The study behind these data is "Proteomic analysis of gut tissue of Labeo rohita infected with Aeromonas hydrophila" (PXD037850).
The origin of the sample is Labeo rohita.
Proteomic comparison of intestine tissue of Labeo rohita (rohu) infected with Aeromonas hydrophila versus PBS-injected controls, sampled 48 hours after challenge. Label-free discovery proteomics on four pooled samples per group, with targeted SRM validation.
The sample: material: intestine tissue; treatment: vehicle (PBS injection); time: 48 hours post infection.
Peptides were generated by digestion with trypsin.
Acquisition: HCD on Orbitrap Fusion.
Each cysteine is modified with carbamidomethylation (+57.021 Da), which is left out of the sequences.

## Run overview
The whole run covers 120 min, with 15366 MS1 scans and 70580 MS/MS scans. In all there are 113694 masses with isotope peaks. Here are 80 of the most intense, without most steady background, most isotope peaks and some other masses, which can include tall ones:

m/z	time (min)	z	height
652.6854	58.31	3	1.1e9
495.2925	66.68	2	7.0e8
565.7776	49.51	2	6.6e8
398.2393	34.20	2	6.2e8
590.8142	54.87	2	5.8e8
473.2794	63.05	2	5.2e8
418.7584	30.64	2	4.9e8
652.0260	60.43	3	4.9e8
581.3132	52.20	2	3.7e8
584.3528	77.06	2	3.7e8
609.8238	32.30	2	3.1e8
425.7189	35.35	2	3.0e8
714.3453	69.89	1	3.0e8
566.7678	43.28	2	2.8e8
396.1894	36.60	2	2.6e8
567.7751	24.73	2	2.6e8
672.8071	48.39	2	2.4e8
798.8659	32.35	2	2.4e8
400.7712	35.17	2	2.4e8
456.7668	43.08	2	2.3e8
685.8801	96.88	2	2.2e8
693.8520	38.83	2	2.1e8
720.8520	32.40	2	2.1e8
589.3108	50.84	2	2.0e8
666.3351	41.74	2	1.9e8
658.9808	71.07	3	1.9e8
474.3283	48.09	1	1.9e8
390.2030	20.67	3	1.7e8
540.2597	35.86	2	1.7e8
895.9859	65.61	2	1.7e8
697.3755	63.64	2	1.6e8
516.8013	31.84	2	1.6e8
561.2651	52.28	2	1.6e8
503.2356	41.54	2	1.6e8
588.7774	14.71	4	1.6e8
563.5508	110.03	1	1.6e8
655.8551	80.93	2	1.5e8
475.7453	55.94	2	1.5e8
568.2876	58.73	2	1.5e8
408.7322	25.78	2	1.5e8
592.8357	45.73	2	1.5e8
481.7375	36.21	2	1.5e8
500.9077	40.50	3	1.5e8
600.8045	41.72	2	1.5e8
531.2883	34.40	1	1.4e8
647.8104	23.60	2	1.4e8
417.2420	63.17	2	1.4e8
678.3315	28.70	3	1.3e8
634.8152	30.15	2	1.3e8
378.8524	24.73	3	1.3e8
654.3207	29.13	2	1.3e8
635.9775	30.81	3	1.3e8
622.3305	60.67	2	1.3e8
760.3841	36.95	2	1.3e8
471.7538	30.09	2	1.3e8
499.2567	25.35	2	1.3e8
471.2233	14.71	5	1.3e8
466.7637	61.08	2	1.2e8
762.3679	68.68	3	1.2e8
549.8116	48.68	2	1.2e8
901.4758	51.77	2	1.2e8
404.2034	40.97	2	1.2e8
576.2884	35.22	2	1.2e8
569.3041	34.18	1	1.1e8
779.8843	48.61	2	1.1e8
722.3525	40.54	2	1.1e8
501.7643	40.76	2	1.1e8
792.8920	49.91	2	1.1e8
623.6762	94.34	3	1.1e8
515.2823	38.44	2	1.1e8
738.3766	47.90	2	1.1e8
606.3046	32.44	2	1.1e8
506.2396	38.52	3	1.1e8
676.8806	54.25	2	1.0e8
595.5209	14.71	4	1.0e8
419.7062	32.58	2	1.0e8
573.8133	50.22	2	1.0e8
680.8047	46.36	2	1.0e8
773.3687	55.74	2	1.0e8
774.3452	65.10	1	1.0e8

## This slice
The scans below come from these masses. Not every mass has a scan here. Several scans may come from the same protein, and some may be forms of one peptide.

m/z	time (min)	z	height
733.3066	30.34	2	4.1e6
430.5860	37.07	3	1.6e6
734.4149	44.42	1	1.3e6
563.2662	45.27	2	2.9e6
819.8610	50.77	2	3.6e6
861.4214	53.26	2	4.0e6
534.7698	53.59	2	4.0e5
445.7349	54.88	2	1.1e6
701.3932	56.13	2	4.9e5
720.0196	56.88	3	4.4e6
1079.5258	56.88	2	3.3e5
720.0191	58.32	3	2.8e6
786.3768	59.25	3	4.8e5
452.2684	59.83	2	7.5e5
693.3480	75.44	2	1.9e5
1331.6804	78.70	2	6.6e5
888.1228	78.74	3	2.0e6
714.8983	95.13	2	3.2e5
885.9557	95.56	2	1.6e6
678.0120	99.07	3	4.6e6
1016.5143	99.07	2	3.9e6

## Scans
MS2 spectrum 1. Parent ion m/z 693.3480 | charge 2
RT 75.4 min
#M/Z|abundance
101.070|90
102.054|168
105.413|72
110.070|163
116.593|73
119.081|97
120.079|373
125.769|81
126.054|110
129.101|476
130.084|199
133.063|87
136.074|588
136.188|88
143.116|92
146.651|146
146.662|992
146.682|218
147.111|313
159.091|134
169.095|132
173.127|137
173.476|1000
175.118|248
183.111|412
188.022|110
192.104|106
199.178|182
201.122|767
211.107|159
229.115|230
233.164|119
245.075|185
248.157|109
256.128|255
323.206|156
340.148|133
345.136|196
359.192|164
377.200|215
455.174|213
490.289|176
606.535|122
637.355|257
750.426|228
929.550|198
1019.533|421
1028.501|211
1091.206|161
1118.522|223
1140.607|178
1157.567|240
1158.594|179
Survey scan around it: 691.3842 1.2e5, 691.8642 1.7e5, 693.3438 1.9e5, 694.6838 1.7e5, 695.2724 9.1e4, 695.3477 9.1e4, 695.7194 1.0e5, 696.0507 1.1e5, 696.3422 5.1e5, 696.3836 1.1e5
Peptide matches: {"EVEDYIFIETK": "99%"}
Matched peaks:
147.111: y1
248.157: y2
377.200: y3
490.289: y4
637.355: y5
750.426: y6
1028.501: y8
1157.567: y9
229.115: b2
129.101: y1-H2O
130.084: y1-NH3
359.192: y3-H2O
211.107: b2-H2O
340.148: b3-H2O
455.174: b4-H2O
102.054: a1
201.122: a2
120.079: imm F
136.074: imm Y

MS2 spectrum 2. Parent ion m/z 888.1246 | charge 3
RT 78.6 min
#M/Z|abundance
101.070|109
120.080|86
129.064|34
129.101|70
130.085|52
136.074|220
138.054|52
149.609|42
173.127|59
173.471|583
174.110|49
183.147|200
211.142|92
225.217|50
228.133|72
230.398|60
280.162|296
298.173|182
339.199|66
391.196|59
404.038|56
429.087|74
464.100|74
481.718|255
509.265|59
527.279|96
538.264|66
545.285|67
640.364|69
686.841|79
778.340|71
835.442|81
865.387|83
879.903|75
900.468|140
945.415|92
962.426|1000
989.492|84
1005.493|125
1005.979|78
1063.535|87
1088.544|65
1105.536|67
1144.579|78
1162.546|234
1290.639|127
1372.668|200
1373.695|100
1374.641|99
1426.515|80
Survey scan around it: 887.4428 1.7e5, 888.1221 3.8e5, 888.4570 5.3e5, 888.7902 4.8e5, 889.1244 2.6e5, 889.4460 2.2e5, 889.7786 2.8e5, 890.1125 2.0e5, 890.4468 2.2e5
Peptide matches: {"LSTAATLNQYVQPISLPSGCANAGTK": "90%"}
Matched peaks:
778.340: y8
865.387: y9
962.426: y10
481.718: y10++
538.264: y11++
1162.546: y12
1372.668: y14
686.841: y14++
545.285: b6
900.468: b9
1063.535: b10
1290.639: b12
129.101: y1-H2O
130.085: y1-NH3
945.415: y10-NH3
527.279: b6-H2O
640.364: b7-H2O
1144.579: b11-H2O
173.127: a2
129.064: internal-AG
183.147: internal-PI-CO
211.142: internal-PI
228.133: internal-LN
280.162: internal-PIS-H2O
298.173: internal-PIS
339.199: internal-QPI
391.196: internal-QYV
101.070: imm Q
136.074: imm Y

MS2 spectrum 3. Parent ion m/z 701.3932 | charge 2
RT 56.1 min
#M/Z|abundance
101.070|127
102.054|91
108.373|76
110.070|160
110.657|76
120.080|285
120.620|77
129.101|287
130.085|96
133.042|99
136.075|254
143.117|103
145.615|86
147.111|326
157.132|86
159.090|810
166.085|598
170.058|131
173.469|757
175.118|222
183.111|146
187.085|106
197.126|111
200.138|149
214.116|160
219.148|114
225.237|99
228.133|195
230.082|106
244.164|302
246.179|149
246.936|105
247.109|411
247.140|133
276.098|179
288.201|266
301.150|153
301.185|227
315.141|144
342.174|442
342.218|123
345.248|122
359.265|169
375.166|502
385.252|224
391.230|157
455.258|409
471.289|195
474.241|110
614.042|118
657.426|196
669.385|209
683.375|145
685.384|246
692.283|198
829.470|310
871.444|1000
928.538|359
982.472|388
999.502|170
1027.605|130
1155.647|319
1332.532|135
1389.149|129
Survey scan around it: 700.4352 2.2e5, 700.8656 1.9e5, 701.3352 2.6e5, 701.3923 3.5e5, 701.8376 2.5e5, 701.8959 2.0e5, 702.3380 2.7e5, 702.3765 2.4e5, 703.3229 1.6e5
Peptide matches: {"VM[Oxidation]QVVNADAIVVK": "99%"}
Matched peaks:
147.111: y1
246.179: y2
345.248: y3
829.470: y8
928.538: y9
1027.605: y10
247.109: b2
375.166: b3
129.101: y1-H2O
130.085: y1-NH3
183.111: b2-CH4SO
669.385: parent-CH4SO++
101.070: imm Q
Probable second peptide in the scan: ESWQGEDVGIGPK (2+), giving y2 244.164, y3 301.185, y5 471.289, y7 685.384, y9 871.444, y10 999.502

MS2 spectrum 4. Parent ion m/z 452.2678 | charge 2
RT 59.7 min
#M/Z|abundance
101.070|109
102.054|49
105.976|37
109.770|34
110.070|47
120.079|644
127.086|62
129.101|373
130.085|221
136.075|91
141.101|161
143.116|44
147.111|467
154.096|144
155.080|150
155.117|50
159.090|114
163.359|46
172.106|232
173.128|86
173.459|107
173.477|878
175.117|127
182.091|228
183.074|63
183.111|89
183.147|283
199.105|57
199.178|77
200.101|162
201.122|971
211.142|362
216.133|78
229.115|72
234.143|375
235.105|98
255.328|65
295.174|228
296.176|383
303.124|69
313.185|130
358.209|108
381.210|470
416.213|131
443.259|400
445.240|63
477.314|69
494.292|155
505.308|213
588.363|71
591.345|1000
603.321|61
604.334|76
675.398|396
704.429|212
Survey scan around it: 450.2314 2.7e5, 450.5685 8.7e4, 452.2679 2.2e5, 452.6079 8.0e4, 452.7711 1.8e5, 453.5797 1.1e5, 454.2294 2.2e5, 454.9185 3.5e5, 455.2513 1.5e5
Peptide matches: {"QALPLFSK": "99%"}
Matched peaks:
147.111: y1
234.143: y2
381.210: y3
494.292: y4
591.345: y5
296.176: y5++
704.429: y6
200.101: b2
313.185: b3
129.101: y1-H2O
130.085: y1-NH3
216.133: y2-H2O
182.091: b2-H2O
183.074: b2-NH3
295.174: b3-H2O
505.308: b5-H2O
101.070: a1
172.106: a2
443.259: parent-H2O++
183.147: internal-LP-CO
211.142: internal-LP
235.105: internal-FS
358.209: internal-PLF
445.240: internal-PLFS
120.079: imm F

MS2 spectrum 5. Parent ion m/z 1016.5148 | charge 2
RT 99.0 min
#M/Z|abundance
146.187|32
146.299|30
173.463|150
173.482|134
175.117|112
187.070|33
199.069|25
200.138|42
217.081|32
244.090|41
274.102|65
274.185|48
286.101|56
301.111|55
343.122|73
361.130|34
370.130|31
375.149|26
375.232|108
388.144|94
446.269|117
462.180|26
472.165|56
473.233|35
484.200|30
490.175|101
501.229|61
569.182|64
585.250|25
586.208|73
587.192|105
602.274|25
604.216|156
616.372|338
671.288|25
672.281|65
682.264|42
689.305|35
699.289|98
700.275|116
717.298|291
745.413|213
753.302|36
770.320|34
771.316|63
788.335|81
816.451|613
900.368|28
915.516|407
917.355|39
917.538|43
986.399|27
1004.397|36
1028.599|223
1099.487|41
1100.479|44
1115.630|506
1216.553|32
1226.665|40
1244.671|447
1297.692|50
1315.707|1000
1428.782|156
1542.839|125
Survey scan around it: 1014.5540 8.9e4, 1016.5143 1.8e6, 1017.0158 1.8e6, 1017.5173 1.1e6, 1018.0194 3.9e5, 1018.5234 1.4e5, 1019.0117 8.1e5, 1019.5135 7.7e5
Peptide matches: {"DTSGENIAESLVAEGLATVR": "99%"}
Matched peaks:
175.117: y1
274.185: y2
375.232: y3
446.269: y4
616.372: y6
745.413: y7
816.451: y8
915.516: y9
1028.599: y10
1115.630: y11
1244.671: y12
1315.707: y13
1428.782: y14
1542.839: y15
217.081: b2
361.130: b4
490.175: b5
604.216: b6
717.298: b7
788.335: b8
1216.553: b12
1226.665: y12-H2O
1297.692: y13-H2O
199.069: b2-H2O
286.101: b3-H2O
343.122: b4-H2O
472.165: b5-H2O
586.208: b6-H2O
587.192: b6-NH3
699.289: b7-H2O
700.275: b7-NH3
770.320: b8-H2O
986.399: b10-H2O
1099.487: b11-H2O
462.180: a5
689.305: a7
187.070: internal-GE
244.090: internal-EN
274.102: internal-SGE
301.111: internal-GEN
375.149: internal-TSGE
388.144: internal-SGEN

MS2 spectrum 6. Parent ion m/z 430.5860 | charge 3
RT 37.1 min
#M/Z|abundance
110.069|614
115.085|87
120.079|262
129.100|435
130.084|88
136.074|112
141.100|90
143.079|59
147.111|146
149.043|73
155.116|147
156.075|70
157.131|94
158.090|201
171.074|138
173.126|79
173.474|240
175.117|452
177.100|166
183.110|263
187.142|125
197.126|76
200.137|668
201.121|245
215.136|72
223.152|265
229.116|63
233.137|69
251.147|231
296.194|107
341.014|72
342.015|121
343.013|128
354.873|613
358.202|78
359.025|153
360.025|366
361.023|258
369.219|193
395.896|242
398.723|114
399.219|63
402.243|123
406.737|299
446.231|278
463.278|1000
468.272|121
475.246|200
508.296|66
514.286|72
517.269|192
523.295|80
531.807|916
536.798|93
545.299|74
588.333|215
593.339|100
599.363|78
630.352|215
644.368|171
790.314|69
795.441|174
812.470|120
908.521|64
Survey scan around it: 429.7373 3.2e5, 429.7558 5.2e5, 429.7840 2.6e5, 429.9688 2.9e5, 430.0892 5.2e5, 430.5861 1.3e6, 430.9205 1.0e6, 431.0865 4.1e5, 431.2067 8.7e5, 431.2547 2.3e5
Peptide matches: {"NIHLSSIRPPR": "99%"}
Matched peaks:
175.117: y1
369.219: y3
812.470: y7
406.737: y7++
463.278: y8++
531.807: y9++
354.873: y9+++
158.090: y1-NH3
508.296: y4-NH3
795.441: y7-NH3
908.521: y8-NH3
523.295: y9-NH3++
200.137: a2
110.069: imm H

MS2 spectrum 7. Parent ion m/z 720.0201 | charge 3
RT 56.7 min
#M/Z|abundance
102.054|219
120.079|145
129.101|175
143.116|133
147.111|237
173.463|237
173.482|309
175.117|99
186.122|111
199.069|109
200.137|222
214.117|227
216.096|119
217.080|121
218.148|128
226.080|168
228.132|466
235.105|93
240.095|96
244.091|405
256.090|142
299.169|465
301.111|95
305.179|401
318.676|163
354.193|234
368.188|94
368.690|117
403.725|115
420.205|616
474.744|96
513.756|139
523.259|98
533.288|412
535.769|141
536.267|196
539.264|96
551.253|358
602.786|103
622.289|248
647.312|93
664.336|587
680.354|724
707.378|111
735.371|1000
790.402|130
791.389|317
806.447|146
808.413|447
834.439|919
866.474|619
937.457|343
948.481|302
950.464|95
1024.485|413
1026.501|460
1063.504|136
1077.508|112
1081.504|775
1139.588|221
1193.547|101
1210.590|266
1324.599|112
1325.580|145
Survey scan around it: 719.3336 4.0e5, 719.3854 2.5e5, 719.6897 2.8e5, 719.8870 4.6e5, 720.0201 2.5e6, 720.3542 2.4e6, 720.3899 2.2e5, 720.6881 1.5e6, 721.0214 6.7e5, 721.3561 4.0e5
Peptide matches: {"LGEHNIAVNEGSEQFIDSAK": "99%"}
Matched peaks:
147.111: y1
218.148: y2
305.179: y3
420.205: y4
533.288: y5
680.354: y6
808.413: y7
937.457: y8
1024.485: y9
1081.504: y10
1324.599: y12
551.253: b5
664.336: b6
735.371: b7
368.188: b7++
834.439: b8
948.481: b9
474.744: b9++
539.264: b10++
129.101: y1-H2O
200.137: y2-H2O
790.402: y7-H2O
791.389: y7-NH3
1063.504: y10-H2O
647.312: b6-NH3
143.116: a2
523.259: a5
707.378: a7
806.447: a8
186.122: internal-VN-CO
199.069: internal-SE-H2O
214.117: internal-VN
216.096: internal-NE-CO
217.080: internal-SE
226.080: internal-NE-H2O
228.132: internal-NI
244.091: internal-NE
299.169: internal-NIA
301.111: internal-NEG
102.054: imm E
120.079: imm F

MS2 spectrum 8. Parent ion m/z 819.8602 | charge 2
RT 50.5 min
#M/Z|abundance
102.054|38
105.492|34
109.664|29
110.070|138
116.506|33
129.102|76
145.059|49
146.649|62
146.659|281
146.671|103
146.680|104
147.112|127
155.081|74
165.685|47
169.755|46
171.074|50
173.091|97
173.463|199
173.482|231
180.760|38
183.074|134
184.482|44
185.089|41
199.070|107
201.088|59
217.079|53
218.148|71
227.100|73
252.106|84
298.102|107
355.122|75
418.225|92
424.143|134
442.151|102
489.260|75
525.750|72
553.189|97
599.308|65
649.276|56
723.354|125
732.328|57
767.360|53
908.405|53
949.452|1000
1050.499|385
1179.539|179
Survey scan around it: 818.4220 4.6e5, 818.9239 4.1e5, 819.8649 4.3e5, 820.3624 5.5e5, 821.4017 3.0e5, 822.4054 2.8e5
Peptide matches: {"EADGSETPESFAAEAK": "99%"}
Matched peaks:
147.112: y1
218.148: y2
418.225: y4
489.260: y5
723.354: y7
949.452: y9
1050.499: y10
525.750: y10++
1179.539: y11
201.088: b2
129.102: y1-H2O
183.074: b2-H2O
298.102: b3-H2O
355.122: b4-H2O
442.151: b5-H2O
102.054: a1
173.091: a2
145.059: internal-GS
199.070: internal-SE-H2O
217.079: internal-SE
227.100: internal-PE

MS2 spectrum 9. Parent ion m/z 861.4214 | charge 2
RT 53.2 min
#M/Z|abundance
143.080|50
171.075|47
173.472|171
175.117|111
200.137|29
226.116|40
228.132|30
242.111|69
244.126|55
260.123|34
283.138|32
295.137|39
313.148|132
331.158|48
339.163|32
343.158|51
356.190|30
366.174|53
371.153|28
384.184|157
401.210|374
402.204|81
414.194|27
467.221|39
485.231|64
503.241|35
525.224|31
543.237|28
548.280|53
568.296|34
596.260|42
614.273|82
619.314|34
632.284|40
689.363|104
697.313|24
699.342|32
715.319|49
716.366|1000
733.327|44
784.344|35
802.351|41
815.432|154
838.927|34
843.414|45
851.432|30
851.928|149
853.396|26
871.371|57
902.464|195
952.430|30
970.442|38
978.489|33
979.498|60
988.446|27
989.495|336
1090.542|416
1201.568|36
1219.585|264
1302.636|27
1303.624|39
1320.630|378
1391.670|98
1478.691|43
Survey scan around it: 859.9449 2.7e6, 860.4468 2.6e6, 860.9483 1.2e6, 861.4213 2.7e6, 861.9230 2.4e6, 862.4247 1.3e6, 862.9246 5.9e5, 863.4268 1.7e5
Peptide matches: {"AATSATETSSVPAFPER": "99%"}
Matched peaks:
175.117: y1
401.210: y3
548.280: y4
619.314: y5
716.366: y6
815.432: y7
902.464: y8
989.495: y9
1090.542: y10
1219.585: y11
1320.630: y12
1391.670: y13
1478.691: y14
143.080: b2
244.126: b3
331.158: b4
503.241: b6
632.284: b7
733.327: b8
699.342: y6-NH3
1201.568: y11-H2O
226.116: b3-H2O
313.148: b4-H2O
384.184: b5-H2O
485.231: b6-H2O
614.273: b7-H2O
715.319: b8-H2O
802.351: b9-H2O
988.446: b11-H2O
242.111: internal-ATS-H2O
260.123: internal-ATS

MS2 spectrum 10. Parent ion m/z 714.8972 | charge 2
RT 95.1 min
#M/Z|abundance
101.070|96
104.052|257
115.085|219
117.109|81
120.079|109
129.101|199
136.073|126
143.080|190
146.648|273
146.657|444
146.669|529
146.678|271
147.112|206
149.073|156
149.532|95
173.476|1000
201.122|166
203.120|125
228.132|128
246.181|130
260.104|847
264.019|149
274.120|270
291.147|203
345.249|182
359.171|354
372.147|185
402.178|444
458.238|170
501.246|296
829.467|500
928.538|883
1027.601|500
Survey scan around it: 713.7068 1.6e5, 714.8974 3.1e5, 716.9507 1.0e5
Relative to scan 3, the neutral mass is about 27.01 Da heavier. The peaks in common include that scan's y1, y2, y3, y8, y9 and y10. Moved by the same mass: that scan's b2 to 274.120, b3 to 402.178.
Peptide matches: {"[Carbamyl]-VMQVVNADAIVVK": "85%"}
Matched peaks:
147.112: y1
246.181: y2
345.249: y3
829.467: y8
928.538: y9
1027.601: y10
143.080: b1
274.120: b2
402.178: b3
501.246: b4
129.101: y1-H2O
115.085: a1
228.132: internal-QV
260.104: internal-MQ
359.171: internal-MQV
372.147: internal-NADA
458.238: internal-MQVV
101.070: imm Q
104.052: imm M

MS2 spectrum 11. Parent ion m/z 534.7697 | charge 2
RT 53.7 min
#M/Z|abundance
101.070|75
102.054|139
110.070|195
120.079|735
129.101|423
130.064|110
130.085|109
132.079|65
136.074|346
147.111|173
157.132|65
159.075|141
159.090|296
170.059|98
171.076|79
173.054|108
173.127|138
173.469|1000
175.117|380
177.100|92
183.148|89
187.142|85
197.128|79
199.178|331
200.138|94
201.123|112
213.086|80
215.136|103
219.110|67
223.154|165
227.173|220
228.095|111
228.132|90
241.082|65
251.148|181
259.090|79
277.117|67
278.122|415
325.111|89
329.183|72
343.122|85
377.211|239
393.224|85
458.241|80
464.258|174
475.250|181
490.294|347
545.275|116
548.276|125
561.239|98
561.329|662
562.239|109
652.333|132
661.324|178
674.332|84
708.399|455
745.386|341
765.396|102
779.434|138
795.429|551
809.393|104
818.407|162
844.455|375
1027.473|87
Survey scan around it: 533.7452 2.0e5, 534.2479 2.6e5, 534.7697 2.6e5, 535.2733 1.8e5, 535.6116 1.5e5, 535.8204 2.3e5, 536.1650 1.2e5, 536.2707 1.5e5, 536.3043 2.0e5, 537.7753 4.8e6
Peptide matches: {"DGTSFALTTR": "99%"}
Matched peaks:
175.117: y1
377.211: y3
490.294: y4
561.329: y5
708.399: y6
795.429: y7
173.054: b2
343.122: b4-H2O
120.079: imm F

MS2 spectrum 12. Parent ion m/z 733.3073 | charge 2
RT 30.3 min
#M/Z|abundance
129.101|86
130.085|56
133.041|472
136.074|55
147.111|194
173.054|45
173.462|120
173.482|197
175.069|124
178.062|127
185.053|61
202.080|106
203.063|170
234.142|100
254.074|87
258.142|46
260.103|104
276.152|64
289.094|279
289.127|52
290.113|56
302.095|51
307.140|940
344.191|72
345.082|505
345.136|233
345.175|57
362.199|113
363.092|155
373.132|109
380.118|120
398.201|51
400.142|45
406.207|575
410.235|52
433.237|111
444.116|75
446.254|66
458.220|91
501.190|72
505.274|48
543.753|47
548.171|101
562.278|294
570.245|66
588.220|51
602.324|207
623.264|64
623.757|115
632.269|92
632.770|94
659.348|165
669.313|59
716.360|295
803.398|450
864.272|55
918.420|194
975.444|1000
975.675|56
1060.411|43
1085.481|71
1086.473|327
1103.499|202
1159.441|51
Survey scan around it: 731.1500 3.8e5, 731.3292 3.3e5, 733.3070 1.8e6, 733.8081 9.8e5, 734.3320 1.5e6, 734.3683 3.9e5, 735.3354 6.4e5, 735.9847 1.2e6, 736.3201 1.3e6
Peptide matches: {"DSCQGDSGGPVVCK": "99%"}
Matched peaks:
147.111: y1
307.140: y2
406.207: y3
505.274: y4
602.324: y5
659.348: y6
716.360: y7
803.398: y8
918.420: y9
975.444: y10
1103.499: y11
632.269: y12++
203.063: b2
363.092: b3
548.171: b5
864.272: b9
129.101: y1-H2O
130.085: y1-NH3
289.127: y2-H2O
290.113: y2-NH3
1085.481: y11-H2O
1086.473: y11-NH3
623.264: y12-H2O++
623.757: y12-NH3++
185.053: b2-H2O
345.082: b3-H2O
175.069: a2
173.054: internal-GD
202.080: internal-SGG
260.103: internal-VC
289.094: internal-CQ
133.041: imm C(cam)
632.770: y12++ 13C

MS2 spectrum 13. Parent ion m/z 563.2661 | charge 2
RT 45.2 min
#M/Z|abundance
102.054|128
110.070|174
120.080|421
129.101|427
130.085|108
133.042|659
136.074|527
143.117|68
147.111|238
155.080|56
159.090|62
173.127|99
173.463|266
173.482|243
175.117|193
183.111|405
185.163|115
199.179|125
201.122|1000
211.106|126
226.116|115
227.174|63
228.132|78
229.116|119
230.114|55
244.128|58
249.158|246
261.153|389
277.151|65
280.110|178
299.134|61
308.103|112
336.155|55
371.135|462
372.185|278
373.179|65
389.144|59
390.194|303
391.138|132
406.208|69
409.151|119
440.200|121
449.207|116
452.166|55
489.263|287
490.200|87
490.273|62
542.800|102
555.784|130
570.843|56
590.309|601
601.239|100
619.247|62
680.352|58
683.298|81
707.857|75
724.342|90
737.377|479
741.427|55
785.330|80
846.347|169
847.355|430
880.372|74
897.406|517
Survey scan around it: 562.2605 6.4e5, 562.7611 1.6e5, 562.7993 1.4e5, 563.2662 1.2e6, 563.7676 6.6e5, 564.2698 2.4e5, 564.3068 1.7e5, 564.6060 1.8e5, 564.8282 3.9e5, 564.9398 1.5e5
Peptide matches: {"EVCFTVENK": "99%"}
Matched peaks:
147.111: y1
261.153: y2
390.194: y3
489.263: y4
590.309: y5
737.377: y6
897.406: y7
449.207: y7++
229.116: b2
389.144: b3
129.101: y1-H2O
130.085: y1-NH3
244.128: y2-NH3
372.185: y3-H2O
880.372: y7-NH3
440.200: y7-H2O++
211.106: b2-H2O
371.135: b3-H2O
619.247: b5-H2O
847.355: b7-H2O
102.054: a1
201.122: a2
280.110: internal-CF-CO
308.103: internal-CF
391.138: internal-CFT-H2O
409.151: internal-CFT
120.080: imm F
133.042: imm C(cam)

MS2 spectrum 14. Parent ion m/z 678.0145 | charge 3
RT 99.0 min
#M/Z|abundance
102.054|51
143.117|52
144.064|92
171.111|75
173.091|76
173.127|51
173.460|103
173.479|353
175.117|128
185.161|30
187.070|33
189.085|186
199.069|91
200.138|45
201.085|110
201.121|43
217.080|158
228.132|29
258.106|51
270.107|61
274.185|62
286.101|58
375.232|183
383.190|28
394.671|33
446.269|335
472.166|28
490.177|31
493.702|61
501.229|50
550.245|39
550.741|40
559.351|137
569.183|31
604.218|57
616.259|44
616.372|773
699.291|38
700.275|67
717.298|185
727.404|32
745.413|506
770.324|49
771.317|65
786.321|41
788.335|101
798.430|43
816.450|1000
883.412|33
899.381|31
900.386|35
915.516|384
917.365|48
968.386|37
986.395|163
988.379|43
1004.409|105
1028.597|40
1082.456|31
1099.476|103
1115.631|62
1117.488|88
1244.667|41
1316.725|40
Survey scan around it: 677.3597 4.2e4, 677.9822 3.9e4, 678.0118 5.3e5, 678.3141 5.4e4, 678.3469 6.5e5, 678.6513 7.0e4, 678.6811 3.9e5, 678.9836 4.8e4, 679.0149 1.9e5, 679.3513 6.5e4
The same neutral mass as scan 5, at another charge and at about the same time. Shared peaks include that scan's y4, y6, y7, y8, y9, y10, y11 and y12.
Peptide matches: {"DTSGENIAESLVAEGLATVR": "99%"}
Matched peaks:
175.117: y1
274.185: y2
375.232: y3
446.269: y4
559.351: y5
616.372: y6
745.413: y7
816.450: y8
915.516: y9
1028.597: y10
1115.631: y11
1244.667: y12
217.080: b2
490.177: b5
604.218: b6
717.298: b7
788.335: b8
1004.409: b10
1117.488: b11
727.404: y7-H2O
199.069: b2-H2O
286.101: b3-H2O
472.166: b5-H2O
699.291: b7-H2O
700.275: b7-NH3
770.324: b8-H2O
986.395: b10-H2O
1099.476: b11-H2O
189.085: a2
143.117: internal-VA-CO
171.111: internal-VA
173.091: internal-AT
173.127: internal-SL-CO
187.070: internal-GE
200.138: internal-NI-CO
201.085: internal-AE
201.121: internal-SL
228.132: internal-NI
258.106: internal-AEG
102.054: imm E

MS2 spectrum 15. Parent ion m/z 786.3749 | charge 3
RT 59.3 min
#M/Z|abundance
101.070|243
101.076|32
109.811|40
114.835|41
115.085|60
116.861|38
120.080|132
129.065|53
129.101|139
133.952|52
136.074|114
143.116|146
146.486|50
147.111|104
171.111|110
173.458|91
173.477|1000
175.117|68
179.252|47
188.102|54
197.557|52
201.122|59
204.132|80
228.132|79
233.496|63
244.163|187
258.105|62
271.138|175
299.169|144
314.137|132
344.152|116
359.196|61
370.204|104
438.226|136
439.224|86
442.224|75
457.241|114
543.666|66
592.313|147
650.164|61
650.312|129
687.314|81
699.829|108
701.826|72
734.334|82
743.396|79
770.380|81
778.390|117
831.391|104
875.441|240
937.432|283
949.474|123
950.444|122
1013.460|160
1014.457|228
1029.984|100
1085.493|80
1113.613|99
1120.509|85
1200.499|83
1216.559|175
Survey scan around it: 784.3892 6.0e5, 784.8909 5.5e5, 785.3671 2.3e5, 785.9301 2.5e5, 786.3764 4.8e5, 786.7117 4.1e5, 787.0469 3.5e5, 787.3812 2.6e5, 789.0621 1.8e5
Peptide matches: {"AVQGQPDTKDTPDEPWAFQAR": "90%"}
Matched peaks:
175.117: y1
592.313: y5
778.390: y6
875.441: y7
438.226: y7++
1216.559: y10
831.391: y14++
937.432: y16++
171.111: b2
299.169: b3
1085.493: y19-NH3++
143.116: a2
442.224: internal-PDTK
101.070: imm Q
120.080: imm F

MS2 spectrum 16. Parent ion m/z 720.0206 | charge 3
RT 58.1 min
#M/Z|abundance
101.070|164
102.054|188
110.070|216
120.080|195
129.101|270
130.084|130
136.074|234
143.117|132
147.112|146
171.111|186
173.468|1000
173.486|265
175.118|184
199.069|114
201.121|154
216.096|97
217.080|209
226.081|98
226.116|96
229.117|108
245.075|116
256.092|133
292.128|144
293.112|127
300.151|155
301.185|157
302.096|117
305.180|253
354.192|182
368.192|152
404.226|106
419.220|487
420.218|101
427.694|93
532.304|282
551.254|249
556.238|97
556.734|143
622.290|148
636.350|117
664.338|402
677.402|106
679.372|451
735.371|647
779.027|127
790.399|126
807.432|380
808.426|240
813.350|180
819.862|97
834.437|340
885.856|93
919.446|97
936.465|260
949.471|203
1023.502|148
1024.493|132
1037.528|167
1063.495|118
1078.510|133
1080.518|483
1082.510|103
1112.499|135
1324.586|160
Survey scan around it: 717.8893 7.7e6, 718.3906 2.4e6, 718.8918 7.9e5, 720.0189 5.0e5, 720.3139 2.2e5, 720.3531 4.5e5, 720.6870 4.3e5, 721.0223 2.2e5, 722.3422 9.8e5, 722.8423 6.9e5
Peptide matches: {"LGEHNIAVNEGSEQFINSAK at M+1": "90%"}
Matched peaks:
147.112: y1
305.180: y3
419.220: y4
532.304: y5
679.372: y6
807.432: y7
936.465: y8
1023.502: y9
1080.518: y10
171.111: b2
300.151: b3
551.254: b5
664.338: b6
735.371: b7
368.192: b7++
834.437: b8
129.101: y1-H2O
130.084: y1-NH3
201.121: y2-NH3
790.399: y7-NH3
919.446: y8-NH3
1063.495: y10-NH3
143.117: a2
199.069: internal-SE-H2O
217.080: internal-SE
101.070: imm Q
102.054: imm E
110.070: imm H
120.080: imm F

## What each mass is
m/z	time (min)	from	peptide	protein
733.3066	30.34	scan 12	DSCQGDSGGPVVCK	trypsin (A0A498N7L6)
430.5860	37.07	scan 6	NIHLSSIRPPR	TNase-like domain-containing protein (A0A498MKL8)
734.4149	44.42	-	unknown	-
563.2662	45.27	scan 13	EVCFTVENK	TNase-like domain-containing protein (A0A498MKL8)
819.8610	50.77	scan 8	EADGSETPESFAAEAK	TNase-like domain-containing protein (A0A498MKL8)
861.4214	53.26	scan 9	AATSATETSSVPAFPER	TNase-like domain-containing protein (A0A498MKL8)
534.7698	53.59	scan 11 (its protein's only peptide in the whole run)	DGTSFALTTR	Signal-transducing adaptor 1-like isoform X3 (A0A498NR55) (rests on one peptide)
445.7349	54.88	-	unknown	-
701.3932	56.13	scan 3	VM[Oxidation]QVVNADAIVVK	TNase-like domain-containing protein (A0A498MKL8)
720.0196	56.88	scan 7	LGEHNIAVNEGSEQFIDSAK	trypsin (A0A498N7L6)
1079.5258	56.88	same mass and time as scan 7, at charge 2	LGEHNIAVNEGSEQFIDSAK	trypsin (A0A498N7L6)
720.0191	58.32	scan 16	LGEHNIAVNEGSEQFINSAK at M+1	trypsin (A0A498LRA4)
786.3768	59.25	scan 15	AVQGQPDTKDTPDEPWAFQAR	TNase-like domain-containing protein (A0A498MKL8)
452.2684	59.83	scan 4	QALPLFSK	Apoptosis inhibitor 5 (A0A498MBP6)
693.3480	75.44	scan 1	EVEDYIFIETK	Apoptosis inhibitor 5 (A0A498MBP6)
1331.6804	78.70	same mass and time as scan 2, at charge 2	LSTAATLNQYVQPISLPSGCANAGTK	trypsin (A0A498N7L6)
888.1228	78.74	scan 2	LSTAATLNQYVQPISLPSGCANAGTK	trypsin (A0A498N7L6)
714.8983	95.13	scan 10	[Carbamyl]-VMQVVNADAIVVK	TNase-like domain-containing protein (A0A498MKL8)
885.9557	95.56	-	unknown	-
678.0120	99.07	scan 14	DTSGENIAESLVAEGLATVR	TNase-like domain-containing protein (A0A498MKL8)
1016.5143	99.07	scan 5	DTSGENIAESLVAEGLATVR	TNase-like domain-containing protein (A0A498MKL8)

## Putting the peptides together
- Scans 1 and 4: 2 peptides of Apoptosis inhibitor 5 (ROHU_008091, A0A498MBP6). These scans cover residues 165-175 and 239-246 of its 855 residues.
- Scans 2, 7 and 12: 3 peptides of trypsin (ROHU_005025, A0A498N7L6). These scans cover residues 70-89, 110-135 and 190-203 of its 242 residues.
- Scans 3, 5, 6, 8, 9, 10, 13, 14 and 15: 7 peptides of TNase-like domain-containing protein (ROHU_026652, A0A498MKL8). These scans cover residues 41-61, 72-80, 108-127, 226-241, 339-351, 359-369 and 417-433 of its 662 residues.